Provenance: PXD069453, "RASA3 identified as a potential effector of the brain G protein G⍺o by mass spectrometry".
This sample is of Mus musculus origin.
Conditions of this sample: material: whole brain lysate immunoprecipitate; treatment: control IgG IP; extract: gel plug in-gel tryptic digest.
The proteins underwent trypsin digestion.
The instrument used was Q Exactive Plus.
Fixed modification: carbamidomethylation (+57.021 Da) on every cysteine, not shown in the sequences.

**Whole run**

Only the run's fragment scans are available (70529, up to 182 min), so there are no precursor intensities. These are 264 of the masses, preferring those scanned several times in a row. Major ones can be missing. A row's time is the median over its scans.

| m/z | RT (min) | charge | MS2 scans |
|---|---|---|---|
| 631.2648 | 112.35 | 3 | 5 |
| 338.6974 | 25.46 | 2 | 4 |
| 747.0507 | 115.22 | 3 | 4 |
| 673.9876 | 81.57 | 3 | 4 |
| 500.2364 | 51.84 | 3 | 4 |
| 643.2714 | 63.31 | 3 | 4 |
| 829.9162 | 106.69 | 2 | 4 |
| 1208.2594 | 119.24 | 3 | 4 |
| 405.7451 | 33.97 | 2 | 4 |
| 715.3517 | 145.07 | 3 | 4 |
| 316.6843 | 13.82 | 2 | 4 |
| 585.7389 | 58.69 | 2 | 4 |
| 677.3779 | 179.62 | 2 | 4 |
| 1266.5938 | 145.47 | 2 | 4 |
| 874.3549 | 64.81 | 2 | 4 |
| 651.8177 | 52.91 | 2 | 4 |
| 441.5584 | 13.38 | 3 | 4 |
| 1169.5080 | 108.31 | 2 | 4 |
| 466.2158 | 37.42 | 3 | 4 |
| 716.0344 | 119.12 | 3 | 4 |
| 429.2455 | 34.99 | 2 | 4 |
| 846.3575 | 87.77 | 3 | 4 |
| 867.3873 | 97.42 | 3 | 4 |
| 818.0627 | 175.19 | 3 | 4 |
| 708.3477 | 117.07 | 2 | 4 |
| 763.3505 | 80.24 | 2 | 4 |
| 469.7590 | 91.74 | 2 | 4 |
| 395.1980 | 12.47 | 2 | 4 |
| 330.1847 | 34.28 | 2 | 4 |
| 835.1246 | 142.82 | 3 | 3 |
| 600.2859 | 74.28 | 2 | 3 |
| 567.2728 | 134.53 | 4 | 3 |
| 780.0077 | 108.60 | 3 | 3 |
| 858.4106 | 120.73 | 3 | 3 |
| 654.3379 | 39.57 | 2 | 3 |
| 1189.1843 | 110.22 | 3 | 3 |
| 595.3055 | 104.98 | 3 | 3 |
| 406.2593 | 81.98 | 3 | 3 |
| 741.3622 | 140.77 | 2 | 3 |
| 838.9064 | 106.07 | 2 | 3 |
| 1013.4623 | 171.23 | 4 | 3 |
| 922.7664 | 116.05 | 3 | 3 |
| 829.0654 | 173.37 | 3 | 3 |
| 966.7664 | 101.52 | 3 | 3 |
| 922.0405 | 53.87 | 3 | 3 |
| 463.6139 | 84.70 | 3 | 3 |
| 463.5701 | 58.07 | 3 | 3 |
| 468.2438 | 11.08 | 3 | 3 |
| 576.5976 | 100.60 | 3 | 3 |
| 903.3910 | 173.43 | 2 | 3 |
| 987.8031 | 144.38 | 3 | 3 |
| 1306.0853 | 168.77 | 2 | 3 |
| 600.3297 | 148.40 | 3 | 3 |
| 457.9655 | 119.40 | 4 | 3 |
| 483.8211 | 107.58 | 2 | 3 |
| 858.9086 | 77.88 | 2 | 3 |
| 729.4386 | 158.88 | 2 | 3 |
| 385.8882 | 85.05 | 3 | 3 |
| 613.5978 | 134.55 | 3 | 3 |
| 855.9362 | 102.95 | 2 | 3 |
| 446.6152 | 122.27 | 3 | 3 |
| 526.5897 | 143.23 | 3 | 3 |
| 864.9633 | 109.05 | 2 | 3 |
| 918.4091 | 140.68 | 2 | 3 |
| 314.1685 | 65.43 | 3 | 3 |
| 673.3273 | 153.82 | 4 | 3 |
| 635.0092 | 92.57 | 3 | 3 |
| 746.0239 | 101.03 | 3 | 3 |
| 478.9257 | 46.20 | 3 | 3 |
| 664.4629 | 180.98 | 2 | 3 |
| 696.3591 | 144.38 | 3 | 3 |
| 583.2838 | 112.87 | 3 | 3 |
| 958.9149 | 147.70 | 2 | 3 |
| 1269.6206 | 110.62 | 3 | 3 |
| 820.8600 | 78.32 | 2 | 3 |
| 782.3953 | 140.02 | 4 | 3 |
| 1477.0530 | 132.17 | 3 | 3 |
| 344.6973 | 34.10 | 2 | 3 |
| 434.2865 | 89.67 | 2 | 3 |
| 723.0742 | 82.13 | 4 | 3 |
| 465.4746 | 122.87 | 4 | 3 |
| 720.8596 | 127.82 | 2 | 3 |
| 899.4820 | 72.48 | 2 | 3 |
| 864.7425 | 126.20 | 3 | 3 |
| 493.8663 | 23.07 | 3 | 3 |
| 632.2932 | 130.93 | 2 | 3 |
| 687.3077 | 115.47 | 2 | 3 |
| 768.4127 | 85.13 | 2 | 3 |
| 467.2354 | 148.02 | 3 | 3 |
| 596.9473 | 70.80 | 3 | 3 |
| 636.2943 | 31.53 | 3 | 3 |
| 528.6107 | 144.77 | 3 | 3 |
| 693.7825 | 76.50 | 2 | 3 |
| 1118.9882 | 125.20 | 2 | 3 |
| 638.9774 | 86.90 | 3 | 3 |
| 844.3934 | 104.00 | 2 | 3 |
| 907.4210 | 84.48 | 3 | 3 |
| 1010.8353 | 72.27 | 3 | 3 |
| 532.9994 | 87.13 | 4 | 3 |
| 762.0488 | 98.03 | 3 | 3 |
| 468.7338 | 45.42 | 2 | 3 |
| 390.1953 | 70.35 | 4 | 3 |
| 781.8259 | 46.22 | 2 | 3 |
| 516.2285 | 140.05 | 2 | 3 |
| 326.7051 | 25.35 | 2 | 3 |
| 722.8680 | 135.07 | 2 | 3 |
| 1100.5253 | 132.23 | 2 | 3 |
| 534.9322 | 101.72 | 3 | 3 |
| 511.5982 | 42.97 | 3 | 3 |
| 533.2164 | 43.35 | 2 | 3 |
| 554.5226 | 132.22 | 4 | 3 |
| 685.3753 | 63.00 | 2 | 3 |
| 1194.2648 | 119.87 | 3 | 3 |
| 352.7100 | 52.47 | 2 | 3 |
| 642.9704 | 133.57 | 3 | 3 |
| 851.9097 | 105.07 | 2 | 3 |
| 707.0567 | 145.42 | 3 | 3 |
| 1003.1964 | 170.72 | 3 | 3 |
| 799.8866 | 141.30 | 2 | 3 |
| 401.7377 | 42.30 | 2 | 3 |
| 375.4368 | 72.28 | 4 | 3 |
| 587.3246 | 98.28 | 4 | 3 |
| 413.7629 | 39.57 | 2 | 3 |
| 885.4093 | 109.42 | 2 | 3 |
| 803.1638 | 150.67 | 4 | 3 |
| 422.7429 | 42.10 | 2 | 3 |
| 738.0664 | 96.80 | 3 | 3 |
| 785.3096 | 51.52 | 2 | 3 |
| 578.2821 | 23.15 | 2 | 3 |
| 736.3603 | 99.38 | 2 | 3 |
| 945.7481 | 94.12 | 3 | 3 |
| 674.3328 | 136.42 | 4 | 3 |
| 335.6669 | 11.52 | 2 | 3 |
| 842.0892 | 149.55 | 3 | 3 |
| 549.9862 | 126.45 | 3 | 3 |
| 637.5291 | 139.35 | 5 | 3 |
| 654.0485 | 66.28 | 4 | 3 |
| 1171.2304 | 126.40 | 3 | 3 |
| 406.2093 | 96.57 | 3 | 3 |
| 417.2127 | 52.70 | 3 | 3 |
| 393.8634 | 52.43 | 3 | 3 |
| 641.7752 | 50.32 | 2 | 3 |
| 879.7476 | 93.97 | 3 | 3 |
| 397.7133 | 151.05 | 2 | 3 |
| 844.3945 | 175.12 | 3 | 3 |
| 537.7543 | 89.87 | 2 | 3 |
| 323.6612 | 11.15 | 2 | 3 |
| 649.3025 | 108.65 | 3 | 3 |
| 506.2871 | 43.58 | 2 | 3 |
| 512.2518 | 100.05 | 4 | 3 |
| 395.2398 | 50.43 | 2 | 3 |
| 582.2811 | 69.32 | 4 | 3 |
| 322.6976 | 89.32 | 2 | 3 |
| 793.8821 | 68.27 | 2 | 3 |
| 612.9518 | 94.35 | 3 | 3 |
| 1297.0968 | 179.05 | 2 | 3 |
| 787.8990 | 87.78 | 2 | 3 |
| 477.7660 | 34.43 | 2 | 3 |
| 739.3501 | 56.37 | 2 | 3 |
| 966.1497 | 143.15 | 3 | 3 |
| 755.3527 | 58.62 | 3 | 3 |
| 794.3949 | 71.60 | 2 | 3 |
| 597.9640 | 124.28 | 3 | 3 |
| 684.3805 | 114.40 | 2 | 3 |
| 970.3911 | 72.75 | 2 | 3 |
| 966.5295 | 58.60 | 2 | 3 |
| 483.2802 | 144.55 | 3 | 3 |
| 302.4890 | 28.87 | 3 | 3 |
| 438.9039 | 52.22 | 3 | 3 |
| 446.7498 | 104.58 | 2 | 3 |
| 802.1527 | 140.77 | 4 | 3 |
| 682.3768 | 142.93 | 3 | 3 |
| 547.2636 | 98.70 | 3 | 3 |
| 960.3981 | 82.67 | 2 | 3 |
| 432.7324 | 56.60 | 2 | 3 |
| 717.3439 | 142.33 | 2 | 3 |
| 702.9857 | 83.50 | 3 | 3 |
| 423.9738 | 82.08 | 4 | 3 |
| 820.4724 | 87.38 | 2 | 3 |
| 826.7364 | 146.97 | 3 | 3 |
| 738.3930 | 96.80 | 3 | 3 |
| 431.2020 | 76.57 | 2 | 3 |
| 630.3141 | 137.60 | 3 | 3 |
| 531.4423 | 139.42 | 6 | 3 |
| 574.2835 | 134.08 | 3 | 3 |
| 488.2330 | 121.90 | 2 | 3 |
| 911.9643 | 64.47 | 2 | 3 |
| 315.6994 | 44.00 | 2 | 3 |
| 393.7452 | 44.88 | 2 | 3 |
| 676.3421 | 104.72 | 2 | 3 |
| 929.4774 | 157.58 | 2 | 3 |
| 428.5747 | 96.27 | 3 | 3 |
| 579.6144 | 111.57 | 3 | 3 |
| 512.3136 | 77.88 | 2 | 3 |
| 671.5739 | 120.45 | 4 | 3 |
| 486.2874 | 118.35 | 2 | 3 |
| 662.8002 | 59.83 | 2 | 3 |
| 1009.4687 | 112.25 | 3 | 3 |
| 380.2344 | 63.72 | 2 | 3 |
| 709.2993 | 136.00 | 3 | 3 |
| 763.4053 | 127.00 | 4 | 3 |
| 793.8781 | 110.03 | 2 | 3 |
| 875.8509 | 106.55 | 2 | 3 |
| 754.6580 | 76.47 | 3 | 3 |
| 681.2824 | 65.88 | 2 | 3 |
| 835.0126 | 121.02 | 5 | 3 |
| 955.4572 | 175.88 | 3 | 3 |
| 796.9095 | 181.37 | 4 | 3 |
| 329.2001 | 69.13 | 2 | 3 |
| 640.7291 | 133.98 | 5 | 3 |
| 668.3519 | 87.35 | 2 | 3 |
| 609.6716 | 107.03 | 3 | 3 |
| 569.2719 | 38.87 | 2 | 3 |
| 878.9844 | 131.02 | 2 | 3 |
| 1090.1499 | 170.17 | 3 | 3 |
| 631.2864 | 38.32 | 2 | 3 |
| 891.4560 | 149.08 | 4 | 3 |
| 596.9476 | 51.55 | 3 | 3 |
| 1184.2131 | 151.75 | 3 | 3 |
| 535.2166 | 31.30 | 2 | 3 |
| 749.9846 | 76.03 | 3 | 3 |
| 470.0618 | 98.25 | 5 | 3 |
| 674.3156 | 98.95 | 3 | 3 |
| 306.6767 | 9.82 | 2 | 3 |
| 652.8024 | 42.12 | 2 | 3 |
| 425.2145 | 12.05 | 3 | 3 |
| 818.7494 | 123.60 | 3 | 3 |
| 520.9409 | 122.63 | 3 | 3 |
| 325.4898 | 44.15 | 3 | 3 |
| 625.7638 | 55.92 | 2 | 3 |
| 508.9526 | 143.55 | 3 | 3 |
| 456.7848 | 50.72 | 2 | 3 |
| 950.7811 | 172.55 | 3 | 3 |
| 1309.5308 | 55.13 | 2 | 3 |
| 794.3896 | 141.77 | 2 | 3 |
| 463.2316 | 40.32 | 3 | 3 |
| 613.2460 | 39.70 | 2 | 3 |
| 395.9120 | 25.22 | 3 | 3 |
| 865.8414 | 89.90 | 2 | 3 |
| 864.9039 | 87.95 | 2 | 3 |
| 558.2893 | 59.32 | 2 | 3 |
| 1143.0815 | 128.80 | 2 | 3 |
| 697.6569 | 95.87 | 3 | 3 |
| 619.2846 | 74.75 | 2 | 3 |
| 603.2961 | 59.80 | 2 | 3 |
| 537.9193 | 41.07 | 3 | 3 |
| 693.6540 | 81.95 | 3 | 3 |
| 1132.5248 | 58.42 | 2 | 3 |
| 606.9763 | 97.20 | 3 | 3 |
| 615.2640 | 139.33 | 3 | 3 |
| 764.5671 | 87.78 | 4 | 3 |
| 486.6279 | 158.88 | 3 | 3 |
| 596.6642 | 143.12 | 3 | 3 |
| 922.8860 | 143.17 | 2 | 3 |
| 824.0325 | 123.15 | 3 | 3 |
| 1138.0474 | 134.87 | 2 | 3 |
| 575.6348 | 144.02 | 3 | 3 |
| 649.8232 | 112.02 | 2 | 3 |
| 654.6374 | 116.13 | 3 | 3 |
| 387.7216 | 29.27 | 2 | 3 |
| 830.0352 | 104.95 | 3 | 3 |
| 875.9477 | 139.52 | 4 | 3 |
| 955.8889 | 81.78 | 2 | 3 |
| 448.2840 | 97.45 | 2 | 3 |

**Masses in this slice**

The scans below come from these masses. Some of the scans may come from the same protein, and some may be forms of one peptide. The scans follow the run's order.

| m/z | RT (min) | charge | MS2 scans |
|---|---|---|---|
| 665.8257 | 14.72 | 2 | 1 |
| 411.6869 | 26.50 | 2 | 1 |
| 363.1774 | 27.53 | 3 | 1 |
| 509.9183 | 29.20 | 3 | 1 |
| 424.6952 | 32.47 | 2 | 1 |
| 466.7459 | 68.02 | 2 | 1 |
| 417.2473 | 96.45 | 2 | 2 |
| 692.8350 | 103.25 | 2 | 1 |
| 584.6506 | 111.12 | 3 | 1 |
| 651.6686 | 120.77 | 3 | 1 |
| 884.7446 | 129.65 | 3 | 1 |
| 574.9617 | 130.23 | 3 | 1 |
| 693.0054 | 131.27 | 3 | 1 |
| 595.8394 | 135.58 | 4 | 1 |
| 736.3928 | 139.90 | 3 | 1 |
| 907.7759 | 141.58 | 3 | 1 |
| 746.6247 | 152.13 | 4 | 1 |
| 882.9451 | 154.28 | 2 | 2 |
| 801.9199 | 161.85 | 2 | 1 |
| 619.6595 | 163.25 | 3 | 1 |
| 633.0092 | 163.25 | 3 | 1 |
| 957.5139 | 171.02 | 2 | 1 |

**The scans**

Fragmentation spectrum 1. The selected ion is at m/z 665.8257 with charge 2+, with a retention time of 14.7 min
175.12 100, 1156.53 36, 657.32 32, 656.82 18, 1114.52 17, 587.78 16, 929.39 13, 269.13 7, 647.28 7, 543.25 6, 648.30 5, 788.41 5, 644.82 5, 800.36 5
Candidate peptides:
1. ERQEQEEARR 90%
Peak assignments:
ion	m/z
y1	175.12
b2-NH3	269.13
b4	543.25
p-H2O++	656.82
p-NH3++	657.32
y6	788.41
b6	800.36
b7	929.39
b9	1156.53

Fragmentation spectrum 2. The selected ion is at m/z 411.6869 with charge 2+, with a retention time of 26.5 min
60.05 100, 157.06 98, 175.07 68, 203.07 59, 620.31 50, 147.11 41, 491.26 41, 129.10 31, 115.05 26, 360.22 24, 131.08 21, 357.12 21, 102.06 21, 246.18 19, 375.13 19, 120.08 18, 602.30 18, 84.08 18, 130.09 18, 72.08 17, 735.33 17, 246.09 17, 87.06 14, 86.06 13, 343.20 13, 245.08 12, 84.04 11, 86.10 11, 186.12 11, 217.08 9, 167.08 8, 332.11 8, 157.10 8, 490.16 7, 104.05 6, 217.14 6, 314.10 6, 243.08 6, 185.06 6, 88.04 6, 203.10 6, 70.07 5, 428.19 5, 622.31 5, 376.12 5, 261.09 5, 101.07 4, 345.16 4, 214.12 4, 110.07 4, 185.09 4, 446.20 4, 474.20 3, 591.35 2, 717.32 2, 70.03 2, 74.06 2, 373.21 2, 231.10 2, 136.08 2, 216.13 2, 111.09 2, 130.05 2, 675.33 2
Candidate peptides:
1. SDEMNVK 99%
Peak assignments:
ion	m/z
a1	60.05
imm(V)	72.08
imm(E-H2O)	84.04
imm(K-NH3)	84.08
imm(N)	87.06
imm(D)	88.04
imm(E)	102.06
imm(M)	104.05
y1-H2O	129.10
y1-NH3	130.09
y1	147.11
a2	175.07
b2-H2O	185.06
int(NV-CO)	186.12
b2	203.07
int(NV)	214.12
int(DE-CO)	217.08
int(EM-H2O)	243.08
int(DE)	245.08
int(MN)	246.09
y2	246.18
int(EM)	261.09
b3-H2O	314.10
b3	332.11
y3-NH3	343.20
int(MNV)	345.16
int(EMN-H2O)	357.12
y3	360.22
int(EMN)	375.13
int(DEM)	376.12
int(DEMN)	490.16
y4	491.26
y5-H2O	602.30
y5	620.31
y6-H2O	717.32
y6	735.33

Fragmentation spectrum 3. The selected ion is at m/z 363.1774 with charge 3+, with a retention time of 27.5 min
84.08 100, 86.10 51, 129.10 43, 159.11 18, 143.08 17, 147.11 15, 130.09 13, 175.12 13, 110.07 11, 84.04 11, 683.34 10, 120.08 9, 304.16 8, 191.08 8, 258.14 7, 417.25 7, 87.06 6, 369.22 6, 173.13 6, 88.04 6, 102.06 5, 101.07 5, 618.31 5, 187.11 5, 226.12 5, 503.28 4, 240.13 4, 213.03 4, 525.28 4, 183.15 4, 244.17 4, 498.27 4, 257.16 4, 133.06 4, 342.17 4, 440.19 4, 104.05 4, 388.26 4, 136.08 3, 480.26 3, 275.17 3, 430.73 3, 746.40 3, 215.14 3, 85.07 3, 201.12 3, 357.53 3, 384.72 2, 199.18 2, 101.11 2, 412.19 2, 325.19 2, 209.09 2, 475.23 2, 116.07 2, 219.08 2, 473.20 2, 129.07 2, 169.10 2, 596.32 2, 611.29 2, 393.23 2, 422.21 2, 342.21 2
Candidate peptides:
1. SMSVSASGHPK 99%
Peak assignments:
ion	m/z
imm(K-NH3)	84.08
imm(K)	101.11
imm(M)	104.05
imm(H)	110.07
y1-H2O	129.10
y1-NH3	130.09
y1	147.11
a2	191.08
b2	219.08
y2	244.17
y7++	342.17
y5	525.28
y6	596.32
y7	683.34

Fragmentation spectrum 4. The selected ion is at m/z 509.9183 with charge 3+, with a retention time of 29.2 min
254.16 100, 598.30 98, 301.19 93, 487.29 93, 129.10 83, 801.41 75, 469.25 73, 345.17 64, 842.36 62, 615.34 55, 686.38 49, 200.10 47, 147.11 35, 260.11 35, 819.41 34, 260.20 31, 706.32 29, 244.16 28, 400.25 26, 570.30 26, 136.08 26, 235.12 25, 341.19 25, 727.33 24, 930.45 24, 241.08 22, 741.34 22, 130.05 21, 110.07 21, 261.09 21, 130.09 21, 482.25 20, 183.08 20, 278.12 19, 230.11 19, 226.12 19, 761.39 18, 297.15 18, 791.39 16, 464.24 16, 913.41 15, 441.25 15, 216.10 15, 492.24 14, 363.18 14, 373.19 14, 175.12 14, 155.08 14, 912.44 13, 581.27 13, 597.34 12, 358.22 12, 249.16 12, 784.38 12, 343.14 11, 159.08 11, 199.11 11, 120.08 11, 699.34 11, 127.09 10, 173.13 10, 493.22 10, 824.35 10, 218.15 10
Candidate peptides:
1. RPSQEEDAQSVGPK 99%
Peak assignments:
ion	m/z
int(GP-CO)	127.09
y1-H2O	129.10
y1-NH3	130.09
y1	147.11
int(GP)	155.08
int(AQ)	200.10
int(SQ)	216.10
y2	244.16
b2	254.16
y3	301.19
b3	341.19
y4	400.25
a4	441.25
b4	469.25
y5	487.29
a5	570.30
b5-NH3	581.27
y6-H2O	597.34
b5	598.30
y6	615.34
y7	686.38
a6	699.34
b6	727.33
y8-NH3	784.38
y8	801.41
b7-H2O	824.35
b7	842.36
y9-H2O	912.44
y9	930.45

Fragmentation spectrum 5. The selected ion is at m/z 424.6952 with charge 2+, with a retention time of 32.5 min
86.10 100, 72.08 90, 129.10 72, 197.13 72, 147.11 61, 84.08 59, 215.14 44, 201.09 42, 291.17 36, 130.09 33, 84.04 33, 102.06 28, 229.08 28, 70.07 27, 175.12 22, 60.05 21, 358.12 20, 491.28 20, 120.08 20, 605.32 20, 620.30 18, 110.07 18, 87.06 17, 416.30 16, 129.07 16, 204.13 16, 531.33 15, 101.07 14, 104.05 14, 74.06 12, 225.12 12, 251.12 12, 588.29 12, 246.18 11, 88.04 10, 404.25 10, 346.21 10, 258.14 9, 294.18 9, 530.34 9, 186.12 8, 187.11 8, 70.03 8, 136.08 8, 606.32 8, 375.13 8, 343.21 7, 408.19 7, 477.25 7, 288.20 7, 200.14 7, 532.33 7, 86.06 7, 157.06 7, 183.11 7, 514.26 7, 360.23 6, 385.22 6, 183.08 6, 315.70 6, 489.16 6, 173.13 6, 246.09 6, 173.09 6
Against scan 2, the neutral mass is about 26.02 Da heavier. Recurring here: that scan's y1, y2, y3 and y5. Moved by the same mass: that scan's b2 to 229.08, b3 to 358.12.
Candidate peptides:
1. (+26)-SDEMNVK 85%
2. anything else 15%
Peak assignments:
ion	m/z
imm(S)	60.05
imm(V)	72.08
imm(E-H2O)	84.04
imm(K-NH3)	84.08
a1	86.06
imm(N)	87.06
imm(D)	88.04
imm(E)	102.06
imm(M)	104.05
y1-H2O	129.10
y1-NH3	130.09
y1	147.11
a2	201.09
b2	229.08
y2	246.18
b3	358.12
y3	360.23
int(EMN)	375.13
b4	489.16
y5	620.30

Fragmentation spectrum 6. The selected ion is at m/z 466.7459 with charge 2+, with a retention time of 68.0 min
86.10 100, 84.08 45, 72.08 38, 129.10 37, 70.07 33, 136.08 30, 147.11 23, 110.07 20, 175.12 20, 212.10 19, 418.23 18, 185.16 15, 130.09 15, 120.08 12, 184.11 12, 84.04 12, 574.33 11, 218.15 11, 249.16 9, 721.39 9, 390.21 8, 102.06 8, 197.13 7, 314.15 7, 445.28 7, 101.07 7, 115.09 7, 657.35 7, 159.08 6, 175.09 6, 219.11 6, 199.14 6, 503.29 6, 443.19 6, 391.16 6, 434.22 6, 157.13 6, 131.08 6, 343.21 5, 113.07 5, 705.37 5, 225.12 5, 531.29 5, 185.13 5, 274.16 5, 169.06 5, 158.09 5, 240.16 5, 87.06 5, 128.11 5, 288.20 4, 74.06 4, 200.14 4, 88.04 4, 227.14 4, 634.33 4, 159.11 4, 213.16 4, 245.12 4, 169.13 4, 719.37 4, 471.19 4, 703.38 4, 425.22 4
Candidate peptides:
1. (+26)-ANFENLAK 85%
2. anything else 15%
Peak assignments:
ion	m/z
a1	70.07
imm(E-H2O)	84.04
imm(K-NH3)	84.08
imm(L/I)	86.10
imm(N)	87.06
imm(E)	102.06
imm(F)	120.08
y1-H2O	129.10
y1-NH3	130.09
y1	147.11
a2	184.11
y2-H2O	200.14
b2	212.10
y2	218.15
int(NFE)	391.16
y4	445.28
b4-NH3	471.19
y6-H2O	703.38
y6	721.39

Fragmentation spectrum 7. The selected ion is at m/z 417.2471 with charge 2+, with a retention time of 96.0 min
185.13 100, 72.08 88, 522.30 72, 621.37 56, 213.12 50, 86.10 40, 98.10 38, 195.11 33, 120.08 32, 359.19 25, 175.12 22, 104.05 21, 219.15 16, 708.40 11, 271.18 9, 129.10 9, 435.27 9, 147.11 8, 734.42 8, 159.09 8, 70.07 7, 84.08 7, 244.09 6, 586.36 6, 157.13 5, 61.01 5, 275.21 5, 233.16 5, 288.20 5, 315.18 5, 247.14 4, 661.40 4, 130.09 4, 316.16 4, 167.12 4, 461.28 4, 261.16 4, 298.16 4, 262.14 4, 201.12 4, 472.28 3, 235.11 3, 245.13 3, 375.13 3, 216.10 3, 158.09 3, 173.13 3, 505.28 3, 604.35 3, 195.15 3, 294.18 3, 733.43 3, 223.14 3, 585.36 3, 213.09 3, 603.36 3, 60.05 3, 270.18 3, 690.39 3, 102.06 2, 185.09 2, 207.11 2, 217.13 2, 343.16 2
Candidate peptides:
1. (+26)-VSVSFIR 80%
2. anything else 20%
Peak assignments:
ion	m/z
imm(S)	60.05
imm(V)	72.08
imm(L/I)	86.10
a1	98.10
imm(F)	120.08
y1-NH3	158.09
y1	175.12
a2	185.13
b2-H2O	195.11
int(SF-CO)	207.11
b2	213.12
int(FI-CO)	233.16
int(SF)	235.11
int(FI)	261.16
y2-NH3	271.18
y2	288.20
b3-H2O	294.18
y3	435.27
y4-NH3	505.28
y4	522.30
y5-H2O	603.36
y5-NH3	604.35
y5	621.37
y6-H2O	690.39
y6	708.40

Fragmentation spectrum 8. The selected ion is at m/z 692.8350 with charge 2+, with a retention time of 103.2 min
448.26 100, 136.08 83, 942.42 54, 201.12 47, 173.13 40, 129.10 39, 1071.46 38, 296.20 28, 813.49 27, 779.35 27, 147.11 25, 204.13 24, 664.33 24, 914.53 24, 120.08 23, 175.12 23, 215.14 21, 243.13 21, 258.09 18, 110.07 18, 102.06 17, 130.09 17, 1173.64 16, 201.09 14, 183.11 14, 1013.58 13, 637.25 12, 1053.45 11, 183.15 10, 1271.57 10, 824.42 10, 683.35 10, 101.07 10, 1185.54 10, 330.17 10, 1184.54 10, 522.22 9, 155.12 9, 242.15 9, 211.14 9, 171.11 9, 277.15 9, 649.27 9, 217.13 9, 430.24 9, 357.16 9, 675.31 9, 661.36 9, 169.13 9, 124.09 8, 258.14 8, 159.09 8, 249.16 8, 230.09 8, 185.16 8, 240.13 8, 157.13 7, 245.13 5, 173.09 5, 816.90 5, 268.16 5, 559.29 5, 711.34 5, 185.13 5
Candidate peptides:
1. LSIEYDSEPFGK 99%
Peak assignments:
ion	m/z
imm(E)	102.06
imm(F)	120.08
y1-H2O	129.10
y1-NH3	130.09
imm(Y)	136.08
y1	147.11
a2	173.13
b2-H2O	183.11
b2	201.12
y2	204.13
int(IE-CO)	215.14
int(PF-CO)	217.13
int(IE)	243.13
int(PF)	245.13
b3-H2O	296.20
int(SIE)	330.17
y4-H2O	430.24
y4	448.26
y5-H2O	559.29
y6	664.33
y7	779.35
y8	942.42
y9-H2O	1053.45
y9	1071.46
y10	1184.54
y10 13C	1185.54
y11	1271.57

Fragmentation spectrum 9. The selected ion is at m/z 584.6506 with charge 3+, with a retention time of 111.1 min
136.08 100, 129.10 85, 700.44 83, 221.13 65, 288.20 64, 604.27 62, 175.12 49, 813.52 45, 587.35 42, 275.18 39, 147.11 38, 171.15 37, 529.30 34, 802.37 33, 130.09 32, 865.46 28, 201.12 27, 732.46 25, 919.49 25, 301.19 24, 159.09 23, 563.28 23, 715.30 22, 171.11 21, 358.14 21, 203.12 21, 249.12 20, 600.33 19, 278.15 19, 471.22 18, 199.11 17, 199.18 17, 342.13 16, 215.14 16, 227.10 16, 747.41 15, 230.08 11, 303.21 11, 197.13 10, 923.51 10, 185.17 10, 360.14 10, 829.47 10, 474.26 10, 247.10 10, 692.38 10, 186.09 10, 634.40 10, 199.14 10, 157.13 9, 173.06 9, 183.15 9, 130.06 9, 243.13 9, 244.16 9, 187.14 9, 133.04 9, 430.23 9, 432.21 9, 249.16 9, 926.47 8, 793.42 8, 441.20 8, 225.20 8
Candidate peptides:
1. KIILTYFAPTPEACK 75%
2. AVPKTFEKSM(ox)QTLQK 5%
3. anything else 20%
Peak assignments under the best match:
ion	m/z
y1-H2O	129.10
y1-NH3	130.09
imm(C(cam))	133.04
imm(Y)	136.08
y1	147.11
y5	604.27
b6	732.46
y7	802.37

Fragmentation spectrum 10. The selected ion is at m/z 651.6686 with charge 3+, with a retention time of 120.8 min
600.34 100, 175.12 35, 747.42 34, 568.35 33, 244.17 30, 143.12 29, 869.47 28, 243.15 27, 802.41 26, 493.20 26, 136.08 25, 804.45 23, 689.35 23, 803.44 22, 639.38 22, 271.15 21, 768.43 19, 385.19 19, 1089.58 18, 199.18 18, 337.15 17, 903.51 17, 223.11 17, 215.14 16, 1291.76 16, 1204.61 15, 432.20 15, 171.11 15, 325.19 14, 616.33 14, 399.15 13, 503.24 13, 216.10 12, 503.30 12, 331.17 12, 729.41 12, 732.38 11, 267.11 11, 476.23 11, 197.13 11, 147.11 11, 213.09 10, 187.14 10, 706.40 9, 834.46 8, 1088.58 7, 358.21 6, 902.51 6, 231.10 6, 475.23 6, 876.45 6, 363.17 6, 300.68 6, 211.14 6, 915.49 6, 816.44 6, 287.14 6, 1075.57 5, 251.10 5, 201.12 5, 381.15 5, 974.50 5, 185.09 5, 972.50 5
Candidate peptides:
1. FFHAIISSSSEFPSQLR 99%
Peak assignments:
ion	m/z
y1	175.12
y5++	300.68
b3	432.20
b4	503.24
y4	503.30
y5	600.34
b5	616.33
b6	729.41
y6	747.42
b7	816.44
y7	876.45
b9-H2O	972.50

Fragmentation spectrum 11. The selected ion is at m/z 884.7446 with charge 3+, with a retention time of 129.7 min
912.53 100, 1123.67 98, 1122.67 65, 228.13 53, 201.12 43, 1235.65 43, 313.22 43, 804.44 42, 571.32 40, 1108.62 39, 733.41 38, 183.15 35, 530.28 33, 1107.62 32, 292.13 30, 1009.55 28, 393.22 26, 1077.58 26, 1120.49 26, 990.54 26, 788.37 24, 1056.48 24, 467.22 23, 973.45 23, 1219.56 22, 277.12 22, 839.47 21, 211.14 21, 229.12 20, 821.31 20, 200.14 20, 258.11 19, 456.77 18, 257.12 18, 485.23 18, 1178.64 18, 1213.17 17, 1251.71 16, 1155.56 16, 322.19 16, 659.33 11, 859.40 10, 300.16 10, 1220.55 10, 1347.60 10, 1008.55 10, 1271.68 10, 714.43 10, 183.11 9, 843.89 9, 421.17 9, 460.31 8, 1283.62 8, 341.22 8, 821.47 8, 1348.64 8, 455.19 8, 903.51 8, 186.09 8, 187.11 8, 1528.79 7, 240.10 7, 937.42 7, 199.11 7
Candidate peptides:
1. IGGIFEYADGPNAQVM(ox)NAEEHAFR 99%
Peak assignments:
ion	m/z
a3	200.14
b3	228.13
y2	322.19
b4	341.22
y3	393.22
y4	530.28
y5	659.33
y6	788.37
y15++	843.89
y7	859.40
y8	973.45
y9-CH4SO	1056.48
y9	1120.49
y10	1219.56
y11-CH4SO	1283.62
y11	1347.60
Probable second peptide in the scan: KLAQQYYLVYQEPIPTAQLVQR (3+), giving b3 313.22, y6 714.43, y8 912.53, b8 1008.55, b9 1107.62, y11 1251.71

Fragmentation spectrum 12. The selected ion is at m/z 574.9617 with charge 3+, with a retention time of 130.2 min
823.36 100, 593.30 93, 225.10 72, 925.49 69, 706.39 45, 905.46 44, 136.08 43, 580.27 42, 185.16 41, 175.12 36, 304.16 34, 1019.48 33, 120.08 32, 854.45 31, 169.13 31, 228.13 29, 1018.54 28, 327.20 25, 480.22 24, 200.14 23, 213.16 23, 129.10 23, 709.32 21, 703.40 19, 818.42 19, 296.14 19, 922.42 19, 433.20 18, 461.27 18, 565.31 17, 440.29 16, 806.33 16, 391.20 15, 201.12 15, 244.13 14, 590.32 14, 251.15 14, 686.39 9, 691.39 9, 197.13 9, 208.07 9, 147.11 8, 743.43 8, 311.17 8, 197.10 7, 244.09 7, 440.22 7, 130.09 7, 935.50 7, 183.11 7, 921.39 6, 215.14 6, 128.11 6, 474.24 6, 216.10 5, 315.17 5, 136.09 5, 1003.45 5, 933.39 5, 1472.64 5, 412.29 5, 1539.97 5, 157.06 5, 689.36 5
Candidate peptides:
1. VLNLYTPVNEFEER 99%
Peak assignments:
ion	m/z
imm(F)	120.08
imm(Y)	136.08
y1	175.12
a2	185.16
b2	213.16
y2	304.16
int(PVN)	311.17
b3	327.20
int(NLY)	391.20
a4	412.29
y3	433.20
b4	440.29
y4	580.27
b6-H2O	686.39
y5	709.32
y6-NH3	806.33
y6	823.36
y7	922.42
y8	1019.48
Probable second peptide in the scan: LHDNLIISDLENTVK (3+), giving y1 147.11, b2 251.15, y4 461.27, b4 480.22, b5 593.30, y6 703.40, b6 706.39, y7 818.42, y8 905.46, y9 1018.54

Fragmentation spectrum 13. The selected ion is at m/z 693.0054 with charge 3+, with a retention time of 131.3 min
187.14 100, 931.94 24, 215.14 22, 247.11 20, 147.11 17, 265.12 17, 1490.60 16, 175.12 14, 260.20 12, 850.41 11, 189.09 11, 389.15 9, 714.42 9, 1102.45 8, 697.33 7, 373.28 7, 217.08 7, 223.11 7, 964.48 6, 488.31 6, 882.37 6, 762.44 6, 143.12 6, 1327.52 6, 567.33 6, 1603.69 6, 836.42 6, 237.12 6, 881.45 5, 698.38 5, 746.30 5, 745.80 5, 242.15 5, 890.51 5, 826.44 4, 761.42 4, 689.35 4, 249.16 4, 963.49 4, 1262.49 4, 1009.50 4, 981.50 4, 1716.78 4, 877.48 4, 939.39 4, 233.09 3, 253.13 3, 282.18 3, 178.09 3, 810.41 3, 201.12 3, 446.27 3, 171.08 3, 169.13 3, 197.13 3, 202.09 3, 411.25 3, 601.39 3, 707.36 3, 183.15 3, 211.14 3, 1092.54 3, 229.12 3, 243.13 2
Candidate peptides:
1. TLYGNDRFEGYCIDLLK 99%
Peak assignments:
ion	m/z
y1	147.11
y3++	187.14
b2-H2O	197.13
int(ID-CO)	201.12
b2	215.14
int(ID)	229.12
y2	260.20
y3	373.28
int(CID)	389.15
y4	488.31
y5	601.39
y11++	707.36
y6	761.42
y14++	850.41
y15++	931.94
y8-NH3	964.48
y8	981.50
y9-H2O	1092.54

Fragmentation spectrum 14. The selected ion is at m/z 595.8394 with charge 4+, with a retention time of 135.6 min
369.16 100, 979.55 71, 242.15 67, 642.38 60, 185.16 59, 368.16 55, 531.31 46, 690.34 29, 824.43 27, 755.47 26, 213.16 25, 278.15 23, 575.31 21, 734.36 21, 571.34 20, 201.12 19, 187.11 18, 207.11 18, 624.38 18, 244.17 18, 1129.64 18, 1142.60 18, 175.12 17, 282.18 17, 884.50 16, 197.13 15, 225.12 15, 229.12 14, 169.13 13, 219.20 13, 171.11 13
Candidate peptides:
1. DKITIAILQLQEEDKLHIMK picked at isotope +1 90%
Peak assignments:
ion	m/z
y2	278.15
b5	571.34
b6-H2O	624.38
b6	642.38
b7	755.47
y7	884.50

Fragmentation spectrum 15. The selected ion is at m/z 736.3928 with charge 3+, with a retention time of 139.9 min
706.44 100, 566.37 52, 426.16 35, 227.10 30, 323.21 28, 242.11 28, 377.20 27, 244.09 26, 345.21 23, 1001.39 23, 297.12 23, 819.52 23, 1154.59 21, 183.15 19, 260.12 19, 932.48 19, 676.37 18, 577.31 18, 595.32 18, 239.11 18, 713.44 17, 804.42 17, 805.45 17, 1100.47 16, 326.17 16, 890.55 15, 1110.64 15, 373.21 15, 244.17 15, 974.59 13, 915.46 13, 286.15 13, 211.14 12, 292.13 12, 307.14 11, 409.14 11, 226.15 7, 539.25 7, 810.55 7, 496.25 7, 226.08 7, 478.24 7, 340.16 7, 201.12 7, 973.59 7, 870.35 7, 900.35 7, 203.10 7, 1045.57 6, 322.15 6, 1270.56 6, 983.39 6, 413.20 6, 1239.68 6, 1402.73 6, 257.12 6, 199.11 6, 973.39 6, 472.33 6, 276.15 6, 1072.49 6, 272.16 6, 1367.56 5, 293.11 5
Candidate peptides: no confident match

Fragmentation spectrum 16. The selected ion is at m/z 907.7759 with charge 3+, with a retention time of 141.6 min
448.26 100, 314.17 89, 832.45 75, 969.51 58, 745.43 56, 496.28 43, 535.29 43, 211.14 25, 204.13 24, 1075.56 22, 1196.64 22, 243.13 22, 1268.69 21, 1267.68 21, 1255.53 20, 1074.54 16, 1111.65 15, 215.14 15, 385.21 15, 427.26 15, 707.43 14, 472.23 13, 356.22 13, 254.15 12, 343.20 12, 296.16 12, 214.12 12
Candidate peptides:
1. ALELASLGCSSDSYANIHSPISPFGK 90%
Peak assignments:
ion	m/z
y2	204.13
int(PI)	211.14
int(LE-CO)	215.14
int(LE)	243.13
b3-H2O	296.16
b3	314.17
int(LEL)	356.22
int(SPIS)	385.21
b4	427.26
y4	448.26
y5	535.29
y7	745.43
y8	832.45
y9	969.51
y11	1196.64
y12	1267.68
y12 13C	1268.69

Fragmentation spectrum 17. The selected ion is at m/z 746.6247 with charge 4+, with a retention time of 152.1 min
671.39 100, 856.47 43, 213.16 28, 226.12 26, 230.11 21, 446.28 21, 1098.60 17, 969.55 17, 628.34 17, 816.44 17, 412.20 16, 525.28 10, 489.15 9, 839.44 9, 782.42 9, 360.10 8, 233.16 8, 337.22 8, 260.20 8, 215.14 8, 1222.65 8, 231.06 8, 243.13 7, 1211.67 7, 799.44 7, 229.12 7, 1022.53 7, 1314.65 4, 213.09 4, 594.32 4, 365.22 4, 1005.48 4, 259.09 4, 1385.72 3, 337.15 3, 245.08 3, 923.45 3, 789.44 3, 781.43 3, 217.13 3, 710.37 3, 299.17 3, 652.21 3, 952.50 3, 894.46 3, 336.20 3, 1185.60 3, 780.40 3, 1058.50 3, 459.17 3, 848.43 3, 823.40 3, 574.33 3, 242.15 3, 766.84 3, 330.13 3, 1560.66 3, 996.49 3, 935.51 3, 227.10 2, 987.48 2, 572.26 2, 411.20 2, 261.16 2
Candidate peptides:
1. IVDDEEYEKKDNFFIELGQPQWLK 90%
Peak assignments:
ion	m/z
b2	213.16
int(IE-CO)	215.14
int(QP)	226.12
int(DD)	231.06
int(FI-CO)	233.16
int(IE)	243.13
int(DE)	245.08
int(EE)	259.09
y2	260.20
int(FI)	261.16
int(LGQ)	299.17
int(VDD)	330.13
y5++	336.20
int(DDE)	360.10
int(PQW)	412.20
y3	446.28
int(VDDE)	459.17
int(DDEE)	489.15
int(PQWL)	525.28
b5	572.26
y4	574.33
y5	671.39
y6-NH3	782.42
y6	799.44
y7-NH3	839.44
y7	856.47
y8	969.55
y9	1098.60
y10	1211.67

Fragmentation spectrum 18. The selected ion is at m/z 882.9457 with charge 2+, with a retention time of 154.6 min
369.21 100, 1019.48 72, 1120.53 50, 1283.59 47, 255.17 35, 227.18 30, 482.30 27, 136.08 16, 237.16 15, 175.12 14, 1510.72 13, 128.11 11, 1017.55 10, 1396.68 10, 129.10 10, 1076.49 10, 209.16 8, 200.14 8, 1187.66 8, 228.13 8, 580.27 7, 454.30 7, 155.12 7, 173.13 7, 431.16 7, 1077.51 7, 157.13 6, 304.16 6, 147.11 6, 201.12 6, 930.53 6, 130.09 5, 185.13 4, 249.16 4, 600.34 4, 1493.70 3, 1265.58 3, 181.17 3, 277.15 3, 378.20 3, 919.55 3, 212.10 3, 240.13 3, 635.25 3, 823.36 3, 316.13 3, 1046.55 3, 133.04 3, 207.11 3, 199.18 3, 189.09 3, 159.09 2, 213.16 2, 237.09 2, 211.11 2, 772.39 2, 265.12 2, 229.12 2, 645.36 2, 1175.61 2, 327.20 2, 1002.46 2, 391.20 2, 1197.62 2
Compared with scan 12, this peptide measures about 42.01 Da heavier. Recurring here: scan 12's y1, y2, y4, y6 and y8. Moved by the same mass: scan 12's b2 to 255.17, b3 to 369.21, b4 to 482.30.
Candidate peptides:
1. (ac)-VLNLYTPVNEFEER 85%
2. anything else 15%
Peak assignments:
ion	m/z
imm(Y)	136.08
y1	175.12
int(LN-CO)	200.14
a2	227.18
int(LN)	228.13
b2-H2O	237.16
int(LY-CO)	249.16
b2	255.17
int(YT)	265.12
int(LY)	277.15
y2	304.16
b3	369.21
int(LYT)	378.20
int(NLY)	391.20
a4	454.30
b4	482.30
y4	580.27
b5	645.36
y6	823.36
y8	1019.48
y9	1120.53
y10-H2O	1265.58
y10	1283.59
y11	1396.68
y12-NH3	1493.70
y12	1510.72

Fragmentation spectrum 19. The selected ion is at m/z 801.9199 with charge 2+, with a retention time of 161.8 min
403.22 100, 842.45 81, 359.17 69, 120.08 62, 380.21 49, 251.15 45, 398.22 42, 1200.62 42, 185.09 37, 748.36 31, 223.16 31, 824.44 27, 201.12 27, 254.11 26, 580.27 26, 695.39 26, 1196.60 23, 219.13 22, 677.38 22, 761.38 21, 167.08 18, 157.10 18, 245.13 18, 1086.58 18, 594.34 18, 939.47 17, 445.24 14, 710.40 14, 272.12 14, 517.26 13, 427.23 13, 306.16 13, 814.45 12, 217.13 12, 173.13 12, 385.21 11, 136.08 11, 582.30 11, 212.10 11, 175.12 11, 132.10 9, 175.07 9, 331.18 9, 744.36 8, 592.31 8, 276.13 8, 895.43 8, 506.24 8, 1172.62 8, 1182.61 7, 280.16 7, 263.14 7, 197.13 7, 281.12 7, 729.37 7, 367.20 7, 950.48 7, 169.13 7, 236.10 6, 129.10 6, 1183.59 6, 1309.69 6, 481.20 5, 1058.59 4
Candidate peptides:
1. HIFPVTFPFNPSSL 99%
Peak assignments:
ion	m/z
imm(F)	120.08
y1	132.10
int(PS-CO)	157.10
int(PS-H2O)	167.08
int(PV-CO)	169.13
int(SS)	175.07
int(PS)	185.09
int(PV)	197.13
y2-H2O	201.12
int(NP)	212.10
int(FP-CO)	217.13
y2	219.13
a2	223.16
int(FP)	245.13
b2	251.15
int(PSS-H2O)	254.11
int(PSS)	272.12
y3	306.16
int(PFN)	359.17
b3-H2O	380.21
y4-H2O	385.21
b3	398.22
y4	403.22
int(FPVT)	445.24
int(FPFN)	506.24
y5	517.26
b5	594.34
b6-H2O	677.38
b6	695.39
y7-NH3	744.36
y7	761.38
b7-H2O	824.44
b7	842.45
a9	1058.59
b9	1086.58
a10	1172.62
b10-H2O	1182.61
b10-NH3	1183.59
b10	1200.62

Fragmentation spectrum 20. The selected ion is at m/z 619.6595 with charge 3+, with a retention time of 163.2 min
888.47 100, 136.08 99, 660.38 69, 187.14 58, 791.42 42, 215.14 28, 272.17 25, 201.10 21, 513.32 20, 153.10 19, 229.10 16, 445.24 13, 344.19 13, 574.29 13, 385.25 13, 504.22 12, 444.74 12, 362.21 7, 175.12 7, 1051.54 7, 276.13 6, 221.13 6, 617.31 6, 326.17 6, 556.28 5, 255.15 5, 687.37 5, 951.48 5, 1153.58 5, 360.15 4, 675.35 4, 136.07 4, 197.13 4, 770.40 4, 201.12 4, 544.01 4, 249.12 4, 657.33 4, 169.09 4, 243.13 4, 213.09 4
Candidate peptides:
1. TLETFLTYPMFQIPR 99%
Peak assignments:
ion	m/z
imm(Y)	136.08
y1	175.12
a2	187.14
b2-H2O	197.13
int(PM-CO)	201.10
b2	215.14
int(TF-CO)	221.13
int(PM)	229.10
int(LE)	243.13
int(TF)	249.12
y2-NH3	255.15
y2	272.17
int(FQ)	276.13
b3-H2O	326.17
int(TFL)	362.21
y3	385.25
y7++	444.74
y7++ 13C	445.24
int(PMFQ)	504.22
y4	513.32
b5-H2O	574.29
int(PMFQI)	617.31
y5	660.38
b6-H2O	687.37
y6	791.42
y7	888.47
b8-H2O	951.48
y8	1051.54

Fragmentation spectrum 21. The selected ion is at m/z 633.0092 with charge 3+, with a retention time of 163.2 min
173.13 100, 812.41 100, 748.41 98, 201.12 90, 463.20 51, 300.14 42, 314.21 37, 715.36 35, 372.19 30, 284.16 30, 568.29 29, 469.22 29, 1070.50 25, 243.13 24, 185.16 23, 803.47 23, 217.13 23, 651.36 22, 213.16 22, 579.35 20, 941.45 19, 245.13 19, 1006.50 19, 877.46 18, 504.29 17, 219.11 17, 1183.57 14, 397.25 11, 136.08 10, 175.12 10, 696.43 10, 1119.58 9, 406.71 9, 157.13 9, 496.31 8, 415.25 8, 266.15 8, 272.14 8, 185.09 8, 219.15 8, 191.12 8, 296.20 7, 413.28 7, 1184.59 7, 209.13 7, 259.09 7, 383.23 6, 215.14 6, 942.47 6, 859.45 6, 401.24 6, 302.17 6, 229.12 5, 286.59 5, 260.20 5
Candidate peptides:
1. SLIVTTVLEEPFVM(ox)FR 99%
Peak assignments:
ion	m/z
a2	173.13
y1	175.12
int(IV-CO)	185.16
b2	201.12
int(IV)	213.16
int(LE-CO)	215.14
int(PF-CO)	217.13
int(LE)	243.13
int(PF)	245.13
int(EE)	259.09
int(VTT-H2O)	284.16
b3-H2O	296.20
int(VTT)	302.17
b3	314.21
int(VTTV)	401.24
y6++	406.71
b4	413.28
int(IVTT)	415.25
y3	469.22
b5-H2O	496.31
y4-CH4SO	504.29
y4	568.29
y5-CH4SO	651.36
b7-H2O	696.43
y5	715.36
y6-CH4SO	748.41
y6	812.41
y7-CH4SO	877.46
y7	941.45
y8-CH4SO	1006.50
y8	1070.50
y9-CH4SO	1119.58
y9	1183.57

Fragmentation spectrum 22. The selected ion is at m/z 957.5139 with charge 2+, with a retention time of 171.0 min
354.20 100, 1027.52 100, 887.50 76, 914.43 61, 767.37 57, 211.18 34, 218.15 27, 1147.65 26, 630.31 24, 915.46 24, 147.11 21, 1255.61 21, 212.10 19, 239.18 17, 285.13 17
Candidate peptides:
1. (+26)-VLDFEHFLPMLQTVAK 90%
Peak assignments:
ion	m/z
y1	147.11
a2	211.18
y2	218.15
b2	239.18
int(HF)	285.13
b3	354.20
b5	630.31
b6	767.37
y8	887.50
b7	914.43
b8	1027.52
y10	1147.65
b10	1255.61

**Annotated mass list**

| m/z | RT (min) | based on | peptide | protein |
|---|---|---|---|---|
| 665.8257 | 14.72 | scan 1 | ERQEQEEARR | Cttn |
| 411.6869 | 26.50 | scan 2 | SDEMNVK | Myl6 |
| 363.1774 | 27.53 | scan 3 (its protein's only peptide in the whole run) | SMSVSASGHPK | Mark3 (rests on one peptide) |
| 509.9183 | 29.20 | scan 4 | RPSQEEDAQSVGPK | Cry1 |
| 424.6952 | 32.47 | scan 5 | (+26)-SDEMNVK | Myl6 |
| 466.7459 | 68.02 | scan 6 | (+26)-ANFENLAK | Cttn |
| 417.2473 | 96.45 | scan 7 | (+26)-VSVSFIR (uncertain) | Myo5a, if the peptide is right |
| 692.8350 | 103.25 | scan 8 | LSIEYDSEPFGK | Cry1 |
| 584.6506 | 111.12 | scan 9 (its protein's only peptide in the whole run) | KIILTYFAPTPEACK (uncertain) | Frmd5, if the peptide is right (rests on one peptide) |
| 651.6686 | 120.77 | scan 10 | FFHAIISSSSEFPSQLR | Nf1 |
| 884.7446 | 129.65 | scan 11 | IGGIFEYADGPNAQVM(ox)NAEEHAFR | Grik3 |
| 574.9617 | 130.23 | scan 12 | VLNLYTPVNEFEER | Myo5a |
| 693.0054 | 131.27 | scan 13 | TLYGNDRFEGYCIDLLK | Grik3 |
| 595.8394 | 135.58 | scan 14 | DKITIAILQLQEEDKLHIMK picked at isotope +1 | Grik3 |
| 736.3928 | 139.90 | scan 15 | unknown | - |
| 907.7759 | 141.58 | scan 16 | ALELASLGCSSDSYANIHSPISPFGK | Rasgrf1 |
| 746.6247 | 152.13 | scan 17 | IVDDEEYEKKDNFFIELGQPQWLK | Slc8a2 |
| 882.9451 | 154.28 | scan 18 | (ac)-VLNLYTPVNEFEER | Myo5a |
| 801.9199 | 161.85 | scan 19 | HIFPVTFPFNPSSL | Myo5a |
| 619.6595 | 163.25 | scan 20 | TLETFLTYPMFQIPR | Rasgrf1 |
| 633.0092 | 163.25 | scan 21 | SLIVTTVLEEPFVM(ox)FR | Grik3 |
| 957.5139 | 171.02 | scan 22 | (+26)-VLDFEHFLPMLQTVAK | Myl6 |

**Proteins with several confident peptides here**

- Scans 1 and 6: 2 peptides of Src substrate cortactin (Cttn, Q60598). These scans cover residues 352-359 and 380-389 of its 546 residues.
- Scans 2, 5 and 22: 2 peptides of Myosin light polypeptide 6 (Myl6, Q60605). These scans cover residues 57-79 of its 151 residues.
- Scans 4 and 8: 2 peptides of Cryptochrome-1 (Cry1, P97784). These scans cover residues 96-107 and 586-599 of its 606 residues.
- Scans 11, 13, 14 and 21: 4 peptides of Glutamate receptor ionotropic, kainate 3 (Grik3, B1AS29). These scans cover residues 38-61, 435-450, 455-471 and 777-796 of its 919 residues.
- Scans 12, 18 and 19: 2 peptides of Unconventional myosin-Va (Myo5a, Q99104). These scans cover residues 1780-1793 and 1821-1834 of its 1853 residues. Scan 7 may belong here too.
- Scans 16 and 20: 2 peptides of Ras-specific guanine nucleotide-releasing factor 1 (Rasgrf1, P27671). These scans cover residues 377-391 and 756-781 of its 1262 residues.